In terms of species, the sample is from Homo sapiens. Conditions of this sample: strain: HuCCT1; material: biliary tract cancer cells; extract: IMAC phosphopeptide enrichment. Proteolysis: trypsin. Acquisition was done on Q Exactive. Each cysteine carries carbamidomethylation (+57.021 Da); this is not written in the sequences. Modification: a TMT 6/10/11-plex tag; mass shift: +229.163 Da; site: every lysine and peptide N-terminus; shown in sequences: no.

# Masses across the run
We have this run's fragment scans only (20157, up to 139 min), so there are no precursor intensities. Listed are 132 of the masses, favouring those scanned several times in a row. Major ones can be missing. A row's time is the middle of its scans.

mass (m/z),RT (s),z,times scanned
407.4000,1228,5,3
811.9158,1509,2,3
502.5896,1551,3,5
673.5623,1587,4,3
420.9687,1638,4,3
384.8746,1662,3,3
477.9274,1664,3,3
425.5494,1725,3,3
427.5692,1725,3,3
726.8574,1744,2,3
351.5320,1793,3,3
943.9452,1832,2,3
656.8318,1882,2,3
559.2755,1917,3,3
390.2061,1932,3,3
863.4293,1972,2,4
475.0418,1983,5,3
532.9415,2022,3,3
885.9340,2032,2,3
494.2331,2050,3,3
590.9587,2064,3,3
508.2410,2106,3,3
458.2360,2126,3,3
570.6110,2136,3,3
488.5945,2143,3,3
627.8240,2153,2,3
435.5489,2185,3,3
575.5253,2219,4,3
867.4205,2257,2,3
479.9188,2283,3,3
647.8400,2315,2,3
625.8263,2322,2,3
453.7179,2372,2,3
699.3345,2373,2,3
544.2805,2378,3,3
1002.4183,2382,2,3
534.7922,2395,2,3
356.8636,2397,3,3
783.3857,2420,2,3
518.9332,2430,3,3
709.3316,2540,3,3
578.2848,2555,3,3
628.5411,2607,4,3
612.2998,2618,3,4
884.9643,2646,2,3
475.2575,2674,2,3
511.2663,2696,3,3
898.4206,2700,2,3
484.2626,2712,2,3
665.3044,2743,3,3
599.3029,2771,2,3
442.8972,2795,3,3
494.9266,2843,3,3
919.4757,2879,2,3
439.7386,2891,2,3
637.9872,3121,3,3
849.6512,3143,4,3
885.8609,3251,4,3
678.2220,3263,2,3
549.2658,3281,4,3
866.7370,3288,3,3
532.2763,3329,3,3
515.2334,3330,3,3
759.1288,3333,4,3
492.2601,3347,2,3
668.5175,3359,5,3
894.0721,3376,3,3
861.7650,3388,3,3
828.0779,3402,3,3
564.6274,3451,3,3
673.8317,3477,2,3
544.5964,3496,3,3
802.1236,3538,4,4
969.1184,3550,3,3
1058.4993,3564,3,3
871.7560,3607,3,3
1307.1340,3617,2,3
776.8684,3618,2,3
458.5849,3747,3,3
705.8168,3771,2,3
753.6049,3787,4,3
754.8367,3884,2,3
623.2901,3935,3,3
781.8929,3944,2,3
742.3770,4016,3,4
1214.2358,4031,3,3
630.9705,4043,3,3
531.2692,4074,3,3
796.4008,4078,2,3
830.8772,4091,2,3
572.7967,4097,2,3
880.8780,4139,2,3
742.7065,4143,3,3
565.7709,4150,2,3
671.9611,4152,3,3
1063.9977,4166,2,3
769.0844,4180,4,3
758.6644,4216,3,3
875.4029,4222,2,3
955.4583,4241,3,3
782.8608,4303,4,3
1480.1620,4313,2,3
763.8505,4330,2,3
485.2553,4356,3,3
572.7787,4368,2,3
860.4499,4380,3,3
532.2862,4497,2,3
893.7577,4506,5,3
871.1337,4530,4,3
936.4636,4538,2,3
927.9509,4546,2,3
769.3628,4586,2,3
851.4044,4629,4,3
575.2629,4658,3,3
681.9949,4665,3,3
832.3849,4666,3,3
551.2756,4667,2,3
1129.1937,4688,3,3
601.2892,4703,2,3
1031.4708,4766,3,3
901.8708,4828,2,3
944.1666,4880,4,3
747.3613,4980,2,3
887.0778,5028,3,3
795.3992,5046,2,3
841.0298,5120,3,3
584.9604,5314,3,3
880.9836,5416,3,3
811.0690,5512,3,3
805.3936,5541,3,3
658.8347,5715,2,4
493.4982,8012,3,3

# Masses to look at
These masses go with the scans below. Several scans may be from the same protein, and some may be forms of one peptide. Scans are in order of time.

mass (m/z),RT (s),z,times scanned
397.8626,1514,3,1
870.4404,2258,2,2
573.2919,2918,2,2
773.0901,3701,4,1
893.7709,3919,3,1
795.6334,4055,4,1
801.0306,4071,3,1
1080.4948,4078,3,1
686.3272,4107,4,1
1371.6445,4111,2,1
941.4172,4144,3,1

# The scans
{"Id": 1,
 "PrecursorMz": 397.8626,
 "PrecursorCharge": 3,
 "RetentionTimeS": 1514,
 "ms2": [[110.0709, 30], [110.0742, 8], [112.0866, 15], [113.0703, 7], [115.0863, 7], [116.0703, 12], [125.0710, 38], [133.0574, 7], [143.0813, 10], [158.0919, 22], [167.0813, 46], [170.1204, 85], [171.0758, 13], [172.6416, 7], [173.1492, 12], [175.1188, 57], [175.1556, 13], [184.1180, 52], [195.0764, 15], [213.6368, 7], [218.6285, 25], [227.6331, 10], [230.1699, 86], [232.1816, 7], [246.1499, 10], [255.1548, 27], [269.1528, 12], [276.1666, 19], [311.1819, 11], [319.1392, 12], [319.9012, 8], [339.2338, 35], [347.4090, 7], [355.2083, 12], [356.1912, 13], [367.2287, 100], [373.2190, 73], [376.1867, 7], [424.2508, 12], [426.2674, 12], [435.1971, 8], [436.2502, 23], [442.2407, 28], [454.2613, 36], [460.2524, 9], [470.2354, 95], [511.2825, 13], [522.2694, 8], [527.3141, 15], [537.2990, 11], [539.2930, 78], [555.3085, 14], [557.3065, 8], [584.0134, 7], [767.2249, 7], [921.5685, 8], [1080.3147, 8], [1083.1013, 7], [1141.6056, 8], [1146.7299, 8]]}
Fragment ions: 110.0709 = immonium H, 112.0866 = immonium R-NH3, 158.0919 = y1-NH3, 175.1188 = y1, 184.1180 = b1++, 218.6285 = b2-H2O++, 227.6331 = b2++, 230.1699 = cleaved tag, 269.1528 = b3-H2O++, 276.1666 = y2, 319.1392 = y5++, 339.2338 = a1, 355.2083 = y3-H2O, 356.1912 = y3-NH3, 367.2287 = b1, 373.2190 = y3, 426.2674 = a2, 436.2502 = b2-H2O, 442.2407 = y4-H3PO4, 454.2613 = b2, 527.3141 = a3, 537.2990 = b3-H2O, 539.2930 = y5-H3PO4, 555.3085 = b3
Hits:
1. HSTPS[Phospho]PTR - highly likely, 90%
2. HST[Phospho]PSPTR - less likely, 5%

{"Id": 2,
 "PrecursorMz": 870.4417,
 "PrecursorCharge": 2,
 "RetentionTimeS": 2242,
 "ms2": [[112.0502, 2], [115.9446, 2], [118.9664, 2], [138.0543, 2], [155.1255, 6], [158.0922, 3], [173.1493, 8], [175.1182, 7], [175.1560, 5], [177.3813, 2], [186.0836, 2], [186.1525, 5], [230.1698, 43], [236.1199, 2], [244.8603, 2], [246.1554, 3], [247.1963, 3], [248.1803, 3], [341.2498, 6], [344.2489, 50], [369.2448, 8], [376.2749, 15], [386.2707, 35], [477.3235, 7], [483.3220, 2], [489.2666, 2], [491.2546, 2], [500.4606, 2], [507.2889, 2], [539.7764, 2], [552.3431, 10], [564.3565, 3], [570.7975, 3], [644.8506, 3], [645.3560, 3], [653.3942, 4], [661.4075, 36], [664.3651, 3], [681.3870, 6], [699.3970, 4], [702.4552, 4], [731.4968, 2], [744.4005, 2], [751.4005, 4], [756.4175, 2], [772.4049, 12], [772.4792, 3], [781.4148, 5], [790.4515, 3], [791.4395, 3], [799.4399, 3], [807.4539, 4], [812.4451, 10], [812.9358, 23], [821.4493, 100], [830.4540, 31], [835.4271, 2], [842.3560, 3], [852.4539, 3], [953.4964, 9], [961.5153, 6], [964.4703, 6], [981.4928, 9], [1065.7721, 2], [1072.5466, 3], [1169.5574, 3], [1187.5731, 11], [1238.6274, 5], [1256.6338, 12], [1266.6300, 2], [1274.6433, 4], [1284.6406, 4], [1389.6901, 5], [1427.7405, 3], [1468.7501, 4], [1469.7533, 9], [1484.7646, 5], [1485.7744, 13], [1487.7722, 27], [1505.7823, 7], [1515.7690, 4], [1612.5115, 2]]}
Fragment ions: 230.1698 = cleaved tag, 376.2749 = y1, 386.2707 = b1, 477.3235 = y2, 483.3220 = b2, 491.2546 = b7-H3PO4++, 539.7764 = b8-H3PO4++, 552.3431 = b3-H3PO4, 564.3565 = y3, 661.4075 = y4, 681.3870 = b4-H3PO4, 790.4515 = y5, 821.4493 = prec-H3PO4++, 852.4539 = b6-H3PO4, 961.5153 = y7, 981.4928 = b7-H3PO4, 1072.5466 = y8-H2O, 1256.6338 = y10-H3PO4, 1266.6300 = b10-H3PO4
Hits:
1. RPS[Phospho]EGNEPSTK - almost certain, 99%

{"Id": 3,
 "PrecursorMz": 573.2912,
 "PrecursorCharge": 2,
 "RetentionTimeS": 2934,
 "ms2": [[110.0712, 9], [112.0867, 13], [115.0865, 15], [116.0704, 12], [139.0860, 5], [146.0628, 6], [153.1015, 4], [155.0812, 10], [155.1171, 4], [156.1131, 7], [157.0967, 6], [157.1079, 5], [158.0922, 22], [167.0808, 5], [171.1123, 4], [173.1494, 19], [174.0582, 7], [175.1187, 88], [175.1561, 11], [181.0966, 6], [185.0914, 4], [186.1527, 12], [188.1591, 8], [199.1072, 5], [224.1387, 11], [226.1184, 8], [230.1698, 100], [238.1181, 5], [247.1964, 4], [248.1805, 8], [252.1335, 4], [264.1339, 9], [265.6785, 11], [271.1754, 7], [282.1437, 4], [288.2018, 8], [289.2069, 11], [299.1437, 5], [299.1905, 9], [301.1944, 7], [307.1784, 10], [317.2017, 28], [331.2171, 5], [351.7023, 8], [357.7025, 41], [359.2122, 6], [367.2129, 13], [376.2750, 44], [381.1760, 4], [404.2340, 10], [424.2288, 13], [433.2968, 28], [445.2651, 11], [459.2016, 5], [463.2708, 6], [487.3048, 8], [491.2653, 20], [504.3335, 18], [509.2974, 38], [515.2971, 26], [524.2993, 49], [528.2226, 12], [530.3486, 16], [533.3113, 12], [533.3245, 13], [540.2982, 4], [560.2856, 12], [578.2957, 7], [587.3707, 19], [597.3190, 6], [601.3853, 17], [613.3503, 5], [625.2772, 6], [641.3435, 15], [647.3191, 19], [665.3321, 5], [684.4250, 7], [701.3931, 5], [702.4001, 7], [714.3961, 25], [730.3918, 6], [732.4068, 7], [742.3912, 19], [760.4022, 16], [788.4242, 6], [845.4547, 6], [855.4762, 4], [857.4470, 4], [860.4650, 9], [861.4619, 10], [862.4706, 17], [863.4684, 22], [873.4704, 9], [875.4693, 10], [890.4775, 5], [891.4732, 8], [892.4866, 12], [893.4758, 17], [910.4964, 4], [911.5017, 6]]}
Fragment ions: 112.0867 = immonium R-NH3, 157.1079 = y1-H2O, 158.0922 = y1-NH3, 175.1187 = y1, 230.1698 = cleaved tag, 271.1754 = y2-NH3, 288.2018 = y2, 289.2069 = a1, 317.2017 = b1, 404.2340 = b2, 463.2708 = a3, 491.2653 = b3, 524.2993 = prec-H3PO4++, 560.2856 = b4-H2O, 578.2957 = b4, 647.3191 = b5-H3PO4, 760.4022 = b6-H3PO4
Hits:
1. SSSSS[Phospho]LLR - highly likely, 85%
2. SSSS[Phospho]SLLR - less likely, 15%

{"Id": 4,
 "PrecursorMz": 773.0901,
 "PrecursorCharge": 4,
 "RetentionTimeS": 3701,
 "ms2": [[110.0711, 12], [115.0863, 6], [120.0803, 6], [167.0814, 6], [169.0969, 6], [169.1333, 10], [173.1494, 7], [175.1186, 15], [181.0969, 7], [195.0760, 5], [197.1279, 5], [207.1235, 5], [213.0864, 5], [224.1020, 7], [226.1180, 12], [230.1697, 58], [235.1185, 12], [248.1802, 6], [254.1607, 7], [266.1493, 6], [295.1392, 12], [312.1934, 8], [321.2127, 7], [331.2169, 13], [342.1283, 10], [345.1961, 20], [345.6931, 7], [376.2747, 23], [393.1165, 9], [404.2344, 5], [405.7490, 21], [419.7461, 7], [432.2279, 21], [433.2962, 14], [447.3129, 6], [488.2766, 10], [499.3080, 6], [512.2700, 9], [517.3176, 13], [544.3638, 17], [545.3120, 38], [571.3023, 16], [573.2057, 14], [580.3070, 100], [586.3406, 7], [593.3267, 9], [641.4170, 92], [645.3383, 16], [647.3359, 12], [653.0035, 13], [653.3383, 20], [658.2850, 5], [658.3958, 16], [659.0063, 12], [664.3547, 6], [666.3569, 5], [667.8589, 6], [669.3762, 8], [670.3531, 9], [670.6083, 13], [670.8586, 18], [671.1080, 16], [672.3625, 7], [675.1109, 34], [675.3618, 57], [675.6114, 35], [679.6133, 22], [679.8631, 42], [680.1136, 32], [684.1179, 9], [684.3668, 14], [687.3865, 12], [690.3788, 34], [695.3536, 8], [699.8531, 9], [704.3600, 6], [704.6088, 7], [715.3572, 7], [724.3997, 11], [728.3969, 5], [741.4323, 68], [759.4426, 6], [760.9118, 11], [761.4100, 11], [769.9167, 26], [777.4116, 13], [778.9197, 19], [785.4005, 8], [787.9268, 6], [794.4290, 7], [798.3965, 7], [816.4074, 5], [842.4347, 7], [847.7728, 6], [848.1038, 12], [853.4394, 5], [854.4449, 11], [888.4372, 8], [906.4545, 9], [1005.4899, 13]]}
Fragment ions: 110.0711 = immonium H, 230.1697 = cleaved tag, 345.1961 = b1, 345.6931 = y4++, 376.2747 = y1, 404.2344 = a2, 432.2279 = b2, 433.2962 = y2, 488.2766 = b7-H3PO4++, 517.3176 = a3, 545.3120 = b3, 571.3023 = y8-H2O++, 580.3070 = y8++, 593.3267 = y3, 658.3958 = b4, 690.3788 = y4, 741.4323 = b5-H3PO4, 777.4116 = y5, 888.4372 = y6-H2O, 906.4545 = y6
Hits:
1. DSLIT[Phospho]PHVS[Phospho]RS[Phospho]ST[Phospho]PRESPCGK - less likely, 25%
2. DSLIT[Phospho]PHVSRS[Phospho]S[Phospho]T[Phospho]PRESPCGK - less likely, 20%
3. DSLIT[Phospho]PHVS[Phospho]RSS[Phospho]T[Phospho]PRESPCGK - less likely, 15%
4. DSLIT[Phospho]PHVSRS[Phospho]ST[Phospho]PRES[Phospho]PCGK - less likely, 10%

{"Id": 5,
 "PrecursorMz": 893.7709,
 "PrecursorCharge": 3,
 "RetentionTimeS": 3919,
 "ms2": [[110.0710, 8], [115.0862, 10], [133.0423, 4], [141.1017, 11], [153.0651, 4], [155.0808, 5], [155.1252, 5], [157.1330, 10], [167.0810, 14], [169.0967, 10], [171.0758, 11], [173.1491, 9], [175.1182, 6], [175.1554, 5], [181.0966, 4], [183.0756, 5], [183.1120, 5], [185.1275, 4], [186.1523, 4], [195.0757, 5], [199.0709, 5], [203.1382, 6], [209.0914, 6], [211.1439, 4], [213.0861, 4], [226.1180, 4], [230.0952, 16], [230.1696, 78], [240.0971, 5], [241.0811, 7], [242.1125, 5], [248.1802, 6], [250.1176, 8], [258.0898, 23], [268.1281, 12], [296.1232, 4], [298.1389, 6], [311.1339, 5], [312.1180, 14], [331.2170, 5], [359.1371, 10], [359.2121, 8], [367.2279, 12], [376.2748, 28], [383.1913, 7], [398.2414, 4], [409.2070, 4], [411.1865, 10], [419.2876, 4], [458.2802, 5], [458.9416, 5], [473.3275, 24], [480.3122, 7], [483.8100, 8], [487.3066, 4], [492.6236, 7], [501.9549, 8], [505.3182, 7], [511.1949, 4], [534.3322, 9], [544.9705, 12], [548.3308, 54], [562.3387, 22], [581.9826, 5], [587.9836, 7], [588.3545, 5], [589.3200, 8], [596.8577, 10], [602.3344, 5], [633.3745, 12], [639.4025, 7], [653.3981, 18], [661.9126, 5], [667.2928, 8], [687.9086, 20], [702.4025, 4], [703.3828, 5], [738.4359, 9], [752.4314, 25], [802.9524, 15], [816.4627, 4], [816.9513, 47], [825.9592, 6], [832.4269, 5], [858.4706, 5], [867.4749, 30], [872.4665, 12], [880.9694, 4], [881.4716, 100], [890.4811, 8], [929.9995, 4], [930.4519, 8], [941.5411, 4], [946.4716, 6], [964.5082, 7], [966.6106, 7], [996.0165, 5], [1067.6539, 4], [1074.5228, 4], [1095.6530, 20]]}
Fragment ions: 110.0710 = immonium H, 133.0423 = immonium C(cam), 185.1275 = y2-H2O, 203.1382 = y2, 230.1696 = cleaved tag, 359.1371 = internal PCT, 367.2279 = b1, 419.2876 = b3++, 480.3122 = b2, 483.8100 = b4++, 548.3308 = b5++, 596.8577 = b6++, 653.3981 = b7++, 687.9086 = b8-H3PO4++, 752.4314 = b9-H3PO4++, 816.9513 = b10-H3PO4++, 881.4716 = b11-H3PO4++, 929.9995 = b12-H3PO4++, 930.4519 = b11++, 966.6106 = b4, 1067.6539 = a5, 1095.6530 = b5
Hits:
1. HIKEEPLS[Phospho]EEEPCTSTAIA - almost certain, 99%

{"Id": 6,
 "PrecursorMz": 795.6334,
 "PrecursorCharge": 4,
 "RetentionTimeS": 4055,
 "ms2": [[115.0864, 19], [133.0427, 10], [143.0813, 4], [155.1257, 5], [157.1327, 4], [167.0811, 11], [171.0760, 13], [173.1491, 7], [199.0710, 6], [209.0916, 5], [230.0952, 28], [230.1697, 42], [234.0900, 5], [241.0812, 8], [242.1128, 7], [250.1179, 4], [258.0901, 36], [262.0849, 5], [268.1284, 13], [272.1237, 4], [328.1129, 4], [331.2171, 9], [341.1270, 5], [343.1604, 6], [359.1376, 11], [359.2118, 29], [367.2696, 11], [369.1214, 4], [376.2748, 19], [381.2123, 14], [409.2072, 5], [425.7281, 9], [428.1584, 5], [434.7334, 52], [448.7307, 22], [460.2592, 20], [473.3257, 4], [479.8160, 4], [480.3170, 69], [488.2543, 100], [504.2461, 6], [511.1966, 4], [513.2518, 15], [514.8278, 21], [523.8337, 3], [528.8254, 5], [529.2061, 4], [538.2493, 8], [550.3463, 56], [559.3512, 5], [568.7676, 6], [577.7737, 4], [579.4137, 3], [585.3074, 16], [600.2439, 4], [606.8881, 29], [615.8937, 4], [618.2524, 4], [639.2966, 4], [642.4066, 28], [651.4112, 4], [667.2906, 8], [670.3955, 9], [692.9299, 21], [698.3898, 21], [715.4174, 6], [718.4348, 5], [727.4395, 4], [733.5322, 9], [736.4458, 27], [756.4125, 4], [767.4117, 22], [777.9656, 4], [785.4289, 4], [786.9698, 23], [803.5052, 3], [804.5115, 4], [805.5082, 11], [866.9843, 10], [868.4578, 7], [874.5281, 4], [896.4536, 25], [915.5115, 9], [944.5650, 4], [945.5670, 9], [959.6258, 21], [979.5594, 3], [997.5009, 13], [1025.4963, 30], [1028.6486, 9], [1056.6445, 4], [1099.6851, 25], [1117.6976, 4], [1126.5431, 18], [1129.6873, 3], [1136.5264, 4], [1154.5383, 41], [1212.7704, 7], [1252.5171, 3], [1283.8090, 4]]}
Fragment ions: 133.0427 = immonium C(cam), 230.0952 = internal PC-CO, 230.1697 = cleaved tag, 234.0900 = internal CT-CO, 258.0901 = internal PC, 262.0849 = internal CT, 331.2171 = a1, 341.1270 = internal PCT-H2O, 359.1376 = internal PCT, 359.2118 = b1, 367.2696 = y2++, 376.2748 = y1, 460.2592 = a2, 480.3170 = y4++, 488.2543 = b2, 514.8278 = y5-H3PO4++, 550.3463 = y6-H3PO4++, 585.3074 = b3, 606.8881 = y7-H3PO4++, 618.2524 = internal PCTSTA, 642.4066 = y8-H3PO4++, 670.3955 = a4, 692.9299 = y9-H3PO4++, 698.3898 = b4, 733.5322 = y2, 736.4458 = y10-H3PO4++, 767.4117 = b5-H3PO4, 785.4289 = y10++, 786.9698 = y11-H3PO4++, 866.9843 = y12-H3PO4++, 896.4536 = b6-H3PO4, 915.5115 = y13-H3PO4++, 959.6258 = y4, 1025.4963 = b7-H3PO4, 1028.6486 = y5-H3PO4, 1099.6851 = y6-H3PO4, 1154.5383 = b8-H3PO4, 1212.7704 = y7-H3PO4, 1252.5171 = b8, 1283.8090 = y8-H3PO4
Hits:
1. EEPLS[Phospho]EEEPCTSTAIAS[Phospho]PEKK - almost certain, 99%

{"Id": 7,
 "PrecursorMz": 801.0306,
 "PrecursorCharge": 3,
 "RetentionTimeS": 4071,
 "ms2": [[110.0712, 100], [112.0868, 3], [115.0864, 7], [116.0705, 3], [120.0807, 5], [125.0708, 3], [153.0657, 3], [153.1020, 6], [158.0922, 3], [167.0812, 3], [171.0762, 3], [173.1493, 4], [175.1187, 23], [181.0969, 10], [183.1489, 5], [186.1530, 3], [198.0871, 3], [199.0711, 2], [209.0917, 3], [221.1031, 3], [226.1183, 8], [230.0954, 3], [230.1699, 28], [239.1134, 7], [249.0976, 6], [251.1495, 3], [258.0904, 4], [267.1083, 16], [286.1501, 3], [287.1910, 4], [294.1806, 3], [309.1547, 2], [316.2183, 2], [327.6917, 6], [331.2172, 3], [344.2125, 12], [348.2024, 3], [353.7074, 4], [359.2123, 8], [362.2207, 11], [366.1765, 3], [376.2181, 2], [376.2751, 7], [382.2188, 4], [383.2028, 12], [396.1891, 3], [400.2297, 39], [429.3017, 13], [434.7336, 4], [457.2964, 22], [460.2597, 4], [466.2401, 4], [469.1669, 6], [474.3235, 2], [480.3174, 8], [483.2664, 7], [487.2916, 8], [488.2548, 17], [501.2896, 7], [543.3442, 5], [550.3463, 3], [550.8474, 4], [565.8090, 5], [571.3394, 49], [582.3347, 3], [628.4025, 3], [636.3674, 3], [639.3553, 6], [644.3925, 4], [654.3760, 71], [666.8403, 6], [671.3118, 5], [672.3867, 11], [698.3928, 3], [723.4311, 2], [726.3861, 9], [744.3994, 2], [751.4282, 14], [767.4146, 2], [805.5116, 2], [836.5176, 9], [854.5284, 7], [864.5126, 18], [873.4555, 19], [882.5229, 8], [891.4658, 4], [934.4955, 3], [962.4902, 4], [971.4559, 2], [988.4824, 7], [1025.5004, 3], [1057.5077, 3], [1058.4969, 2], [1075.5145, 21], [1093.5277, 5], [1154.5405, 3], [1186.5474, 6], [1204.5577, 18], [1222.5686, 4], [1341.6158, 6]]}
Fragment ions: 110.0712 = immonium H, 112.0868 = immonium R-NH3, 120.0807 = immonium F, 158.0922 = y1-NH3, 175.1187 = y1, 226.1183 = internal PQ, 230.1699 = cleaved tag, 239.1134 = internal HE-CO, 249.0976 = internal HE-H2O, 251.1495 = internal LH, 267.1083 = internal HE, 286.1501 = y2-NH3, 287.1910 = b1, 316.2183 = a2, 344.2125 = b2, 348.2024 = internal PLH, 382.2188 = y3-H2O, 383.2028 = y3-NH3, 400.2297 = y3, 429.3017 = a3, 457.2964 = b3, 469.1669 = internal HESD, 483.2664 = y4-H3PO4, 501.2896 = b8-H3PO4++, 543.3442 = a4, 565.8090 = b9-H3PO4++, 571.3394 = b4, 582.3347 = y5-H3PO4, 639.3553 = y6-H3PO4, 654.3760 = b5-H3PO4, 666.8403 = b11-H3PO4++, 671.3118 = y12-H3PO4++, 726.3861 = y7-H3PO4, 751.4282 = b6-H3PO4, 864.5126 = b7-H3PO4, 873.4555 = y8-H3PO4, 934.4955 = a7, 962.4902 = b7, 988.4824 = y9-H3PO4, 1075.5145 = y10-H3PO4, 1204.5577 = y11-H3PO4, 1341.6158 = y12-H3PO4
Hits:
1. GGLNT[Phospho]PLHESDFSGVT[Phospho]PQR - almost certain, 99%

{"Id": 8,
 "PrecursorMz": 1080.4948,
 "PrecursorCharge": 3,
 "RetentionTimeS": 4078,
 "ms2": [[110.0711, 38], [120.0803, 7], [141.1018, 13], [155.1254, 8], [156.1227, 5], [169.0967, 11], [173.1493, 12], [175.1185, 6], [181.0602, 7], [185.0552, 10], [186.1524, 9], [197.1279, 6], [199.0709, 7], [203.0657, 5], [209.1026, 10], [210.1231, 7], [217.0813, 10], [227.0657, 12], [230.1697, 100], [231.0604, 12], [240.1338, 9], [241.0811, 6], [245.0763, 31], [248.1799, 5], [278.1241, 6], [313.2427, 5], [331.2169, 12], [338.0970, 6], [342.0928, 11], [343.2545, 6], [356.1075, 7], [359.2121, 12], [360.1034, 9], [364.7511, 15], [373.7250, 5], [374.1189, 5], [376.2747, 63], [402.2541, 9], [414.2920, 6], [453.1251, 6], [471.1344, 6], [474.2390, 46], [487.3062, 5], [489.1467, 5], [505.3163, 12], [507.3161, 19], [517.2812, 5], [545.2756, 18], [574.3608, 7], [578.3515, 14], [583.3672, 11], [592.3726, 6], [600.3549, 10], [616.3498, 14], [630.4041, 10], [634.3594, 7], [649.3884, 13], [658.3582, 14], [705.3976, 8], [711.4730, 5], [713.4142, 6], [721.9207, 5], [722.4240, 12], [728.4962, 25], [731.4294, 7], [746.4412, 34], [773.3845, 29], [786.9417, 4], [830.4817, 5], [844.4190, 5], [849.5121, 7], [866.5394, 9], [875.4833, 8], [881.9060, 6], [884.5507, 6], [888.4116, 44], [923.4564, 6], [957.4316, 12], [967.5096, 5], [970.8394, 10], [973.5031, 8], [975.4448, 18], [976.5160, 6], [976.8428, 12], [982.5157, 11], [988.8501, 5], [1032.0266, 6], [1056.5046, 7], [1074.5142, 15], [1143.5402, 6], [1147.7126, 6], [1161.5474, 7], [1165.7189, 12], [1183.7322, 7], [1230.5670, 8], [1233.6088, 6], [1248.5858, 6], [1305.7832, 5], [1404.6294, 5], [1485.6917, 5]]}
Fragment ions: 110.0711 = immonium H, 230.1697 = cleaved tag, 331.2169 = a1, 359.2121 = b1, 364.7511 = y4++, 376.2747 = y1, 474.2390 = b2, 517.2812 = a3, 545.2756 = b3, 583.3672 = y9-H3PO4++, 658.3582 = b4, 711.4730 = y4-NH3, 728.4962 = y4, 773.3845 = b5, 884.5507 = y6-H3PO4, 888.4116 = b6, 957.4316 = b7-H2O, 975.4448 = b7, 1056.5046 = b8-H2O, 1074.5142 = b8, 1143.5402 = b9-H2O, 1161.5474 = b9, 1165.7189 = y9-H3PO4, 1230.5670 = b10-H2O, 1248.5858 = b10, 1404.6294 = b12-H3PO4
Hits:
1. EDALDDSVSSSS[Phospho]VHAS[Phospho]PLASS[Phospho]PVRK - about even, 45%
2. EDALDDSVSSS[Phospho]SVHAS[Phospho]PLASS[Phospho]PVRK - less likely, 20%
3. EDALDDSVSS[Phospho]SSVHAS[Phospho]PLASS[Phospho]PVRK - less likely, 10%
4. EDALDDSVSSSS[Phospho]VHAS[Phospho]PLAS[Phospho]SPVRK - less likely, 5%

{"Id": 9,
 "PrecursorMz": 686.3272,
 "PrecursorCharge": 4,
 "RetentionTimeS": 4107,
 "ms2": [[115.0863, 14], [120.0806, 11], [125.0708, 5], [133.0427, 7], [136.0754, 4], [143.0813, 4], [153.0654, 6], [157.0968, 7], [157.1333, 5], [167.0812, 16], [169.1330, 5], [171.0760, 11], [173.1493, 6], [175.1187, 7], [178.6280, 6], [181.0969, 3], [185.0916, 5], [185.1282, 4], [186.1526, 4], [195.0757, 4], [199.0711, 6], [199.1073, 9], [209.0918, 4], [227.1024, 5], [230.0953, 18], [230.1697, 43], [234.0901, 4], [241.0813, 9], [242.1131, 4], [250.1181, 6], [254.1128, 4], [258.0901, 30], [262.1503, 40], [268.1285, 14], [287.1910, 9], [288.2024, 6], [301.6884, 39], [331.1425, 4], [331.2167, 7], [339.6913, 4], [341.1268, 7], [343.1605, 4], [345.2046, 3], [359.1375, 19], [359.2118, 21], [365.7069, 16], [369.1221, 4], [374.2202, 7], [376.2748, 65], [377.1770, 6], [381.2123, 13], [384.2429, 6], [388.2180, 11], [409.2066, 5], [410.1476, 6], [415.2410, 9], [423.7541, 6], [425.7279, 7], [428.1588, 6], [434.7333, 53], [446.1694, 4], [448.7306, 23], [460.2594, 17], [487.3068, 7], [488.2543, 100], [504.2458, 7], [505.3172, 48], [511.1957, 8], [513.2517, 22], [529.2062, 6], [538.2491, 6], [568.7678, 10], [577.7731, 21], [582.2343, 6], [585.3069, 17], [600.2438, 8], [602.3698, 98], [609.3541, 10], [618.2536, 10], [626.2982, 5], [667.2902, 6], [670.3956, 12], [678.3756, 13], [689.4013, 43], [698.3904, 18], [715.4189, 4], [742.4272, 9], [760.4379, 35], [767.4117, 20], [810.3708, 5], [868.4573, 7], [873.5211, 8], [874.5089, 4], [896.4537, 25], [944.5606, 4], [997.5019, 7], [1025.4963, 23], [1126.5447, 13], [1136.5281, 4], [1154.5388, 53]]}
Against scan 6, the neutral mass is about 437.22 Da lighter. Shared peaks include scan 6's b1, b2, b3, b4 and y1.
Fragment ions: 133.0427 = immonium C(cam), 157.0968 = internal SP-CO, 157.1333 = internal AI-CO, 167.0812 = internal SP-H2O, 185.0916 = internal SP, 185.1282 = internal AI, 199.1073 = internal EP-CO, 209.0918 = internal EP-H2O, 227.1024 = internal EP, 230.0953 = internal PC-CO, 230.1697 = cleaved tag, 258.0901 = internal PC, 301.6884 = y3++, 331.2167 = a1, 341.1268 = internal PCT-H2O, 345.2046 = y4++, 359.1375 = internal PCT, 359.2118 = b1, 376.2748 = y1, 446.1694 = internal PCTS, 460.2594 = a2, 487.3068 = y2-H2O, 488.2543 = b2, 505.3172 = y2, 585.3069 = b3, 602.3698 = y3, 618.2536 = internal PCTSTA, 670.3956 = a4, 689.4013 = y4, 698.3904 = b4, 742.4272 = y5-H2O, 760.4379 = y5, 767.4117 = b5-H3PO4, 873.5211 = y6, 896.4537 = b6-H3PO4, 944.5606 = y7, 1025.4963 = b7-H3PO4, 1154.5388 = b8-H3PO4
Hits:
1. EEPLS[Phospho]EEEPCTSTAIASPEK - almost certain, 99%

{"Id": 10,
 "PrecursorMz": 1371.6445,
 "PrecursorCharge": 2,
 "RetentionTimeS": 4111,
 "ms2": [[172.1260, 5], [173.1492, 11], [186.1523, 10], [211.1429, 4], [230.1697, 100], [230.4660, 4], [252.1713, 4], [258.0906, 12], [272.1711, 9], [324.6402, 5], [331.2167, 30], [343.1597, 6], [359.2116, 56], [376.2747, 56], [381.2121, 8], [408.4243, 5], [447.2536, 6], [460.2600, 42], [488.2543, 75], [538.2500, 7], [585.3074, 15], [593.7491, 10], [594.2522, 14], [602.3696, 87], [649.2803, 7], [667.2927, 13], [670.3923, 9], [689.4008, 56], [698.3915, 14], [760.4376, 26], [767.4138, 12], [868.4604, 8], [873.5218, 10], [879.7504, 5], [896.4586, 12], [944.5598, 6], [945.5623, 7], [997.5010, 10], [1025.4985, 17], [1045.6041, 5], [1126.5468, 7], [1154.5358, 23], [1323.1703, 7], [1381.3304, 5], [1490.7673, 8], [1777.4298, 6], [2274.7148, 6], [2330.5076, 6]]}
The same neutral mass as scan 9, in a different charge state and at about the same time. Recurring here: scan 9's b3, b4, y1, y3, y4, y5, y6 and y7.
Fragment ions: 211.1429 = internal PL, 230.1697 = cleaved tag, 258.0906 = internal PC, 331.2167 = a1, 359.2116 = b1, 376.2747 = y1, 460.2600 = a2, 488.2543 = b2, 585.3074 = b3, 602.3696 = y3, 670.3923 = a4, 689.4008 = y4, 698.3915 = b4, 760.4376 = y5, 767.4138 = b5-H3PO4, 873.5218 = y6, 896.4586 = b6-H3PO4, 944.5598 = y7, 1025.4985 = b7-H3PO4, 1045.6041 = y8, 1154.5358 = b8-H3PO4, 1490.7673 = y12
Hits:
1. EEPLS[Phospho]EEEPCTSTAIASPEK - almost certain, 99%

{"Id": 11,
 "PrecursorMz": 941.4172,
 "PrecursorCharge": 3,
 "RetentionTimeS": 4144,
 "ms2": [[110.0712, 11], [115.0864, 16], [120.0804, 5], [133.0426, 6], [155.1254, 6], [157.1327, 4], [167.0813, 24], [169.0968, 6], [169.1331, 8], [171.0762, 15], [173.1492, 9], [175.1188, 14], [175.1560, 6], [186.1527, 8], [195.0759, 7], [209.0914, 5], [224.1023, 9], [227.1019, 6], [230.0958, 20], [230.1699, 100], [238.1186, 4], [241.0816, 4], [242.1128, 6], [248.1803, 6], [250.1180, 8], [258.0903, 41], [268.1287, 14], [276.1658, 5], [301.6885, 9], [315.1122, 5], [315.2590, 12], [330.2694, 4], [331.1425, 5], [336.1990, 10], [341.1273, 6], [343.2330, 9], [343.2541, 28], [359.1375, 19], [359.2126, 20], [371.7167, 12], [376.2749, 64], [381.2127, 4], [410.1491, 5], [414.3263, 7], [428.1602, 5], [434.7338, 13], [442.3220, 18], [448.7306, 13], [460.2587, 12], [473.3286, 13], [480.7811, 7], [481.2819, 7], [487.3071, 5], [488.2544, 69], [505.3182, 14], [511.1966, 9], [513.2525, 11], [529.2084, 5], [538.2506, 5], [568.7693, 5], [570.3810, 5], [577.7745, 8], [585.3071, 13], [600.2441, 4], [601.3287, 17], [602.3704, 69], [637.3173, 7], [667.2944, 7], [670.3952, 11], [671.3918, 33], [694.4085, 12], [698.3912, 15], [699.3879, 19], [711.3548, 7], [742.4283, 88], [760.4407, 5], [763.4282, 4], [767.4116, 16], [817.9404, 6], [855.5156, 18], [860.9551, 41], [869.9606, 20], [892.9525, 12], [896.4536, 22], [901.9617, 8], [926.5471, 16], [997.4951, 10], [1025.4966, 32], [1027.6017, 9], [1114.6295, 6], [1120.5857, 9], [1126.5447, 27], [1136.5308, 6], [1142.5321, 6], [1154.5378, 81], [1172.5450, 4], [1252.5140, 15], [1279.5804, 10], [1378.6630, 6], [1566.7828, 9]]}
Compared with scan 9, the neutral mass is about 79.95 Da heavier. Shared peaks include scan 9's b1, b2, b3, b4, y1, y2, y3 and y3++.
Fragment ions: 133.0426 = immonium C(cam), 209.0914 = internal EP-H2O, 227.1019 = internal EP, 230.0958 = internal PC-CO, 230.1699 = cleaved tag, 258.0903 = internal PC, 301.6885 = y3++, 336.1990 = y4-H3PO4++, 341.1273 = internal PCT-H2O, 359.1375 = internal PCT, 359.2126 = b1, 371.7167 = y5-H3PO4++, 376.2749 = y1, 460.2587 = a2, 487.3071 = y2-H2O, 488.2544 = b2, 505.3182 = y2, 585.3071 = b3, 602.3704 = y3, 670.3952 = a4, 671.3918 = y4-H3PO4, 698.3912 = b4, 742.4283 = y5-H3PO4, 767.4116 = b5-H3PO4, 855.5156 = y6-H3PO4, 896.4536 = b6-H3PO4, 926.5471 = y7-H3PO4, 1025.4966 = b7-H3PO4, 1027.6017 = y8-H3PO4, 1114.6295 = y9-H3PO4, 1154.5378 = b8-H3PO4, 1252.5140 = b8
Hits:
1. EEPLS[Phospho]EEEPCTSTAIAS[Phospho]PEK - almost certain, 99%

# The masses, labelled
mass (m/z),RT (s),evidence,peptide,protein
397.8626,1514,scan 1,HSTPS[Phospho]PTR (site uncertain),RANBP2
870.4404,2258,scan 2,RPS[Phospho]EGNEPSTK,TMEM237
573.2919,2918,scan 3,SSSSS[Phospho]LLR (site uncertain),TMEM237
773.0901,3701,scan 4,DSLIT[Phospho]PHVS[Phospho]RS[Phospho]ST[Phospho]PRESPCGK (only a guess),"RANBP2 (or a close relative), if the peptide is right"
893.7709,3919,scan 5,HIKEEPLS[Phospho]EEEPCTSTAIA,NOP58
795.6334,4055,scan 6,EEPLS[Phospho]EEEPCTSTAIAS[Phospho]PEKK,NOP58
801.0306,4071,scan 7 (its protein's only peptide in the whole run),GGLNT[Phospho]PLHESDFSGVT[Phospho]PQR,CDC5L (rests on one peptide)
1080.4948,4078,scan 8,EDALDDSVSSSS[Phospho]VHAS[Phospho]PLASS[Phospho]PVRK (site uncertain),RANBP2 (or a close relative)
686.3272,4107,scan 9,EEPLS[Phospho]EEEPCTSTAIASPEK,NOP58
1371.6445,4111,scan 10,EEPLS[Phospho]EEEPCTSTAIASPEK,NOP58
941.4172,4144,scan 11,EEPLS[Phospho]EEEPCTSTAIAS[Phospho]PEK,NOP58

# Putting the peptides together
- Scans 1 and 8: 2 peptides of E3 SUMO-protein ligase RanBP2 (RANBP2, P49792). These scans cover residues 777-784 and 2231-2255 of its 3224 residues. 1 of the peptides could also come from a close relative. Scan 4 may belong here too.
- Scans 2 and 3: 2 peptides of Transmembrane protein 237 (TMEM237, Q96Q45). These scans cover residues 60-70 and 102-109 of its 408 residues.
- Scans 5, 6, 9, 10 and 11: 3 peptides of Nucleolar protein 58 (NOP58, Q9Y2X3). These scans cover residues 495-518 of its 529 residues.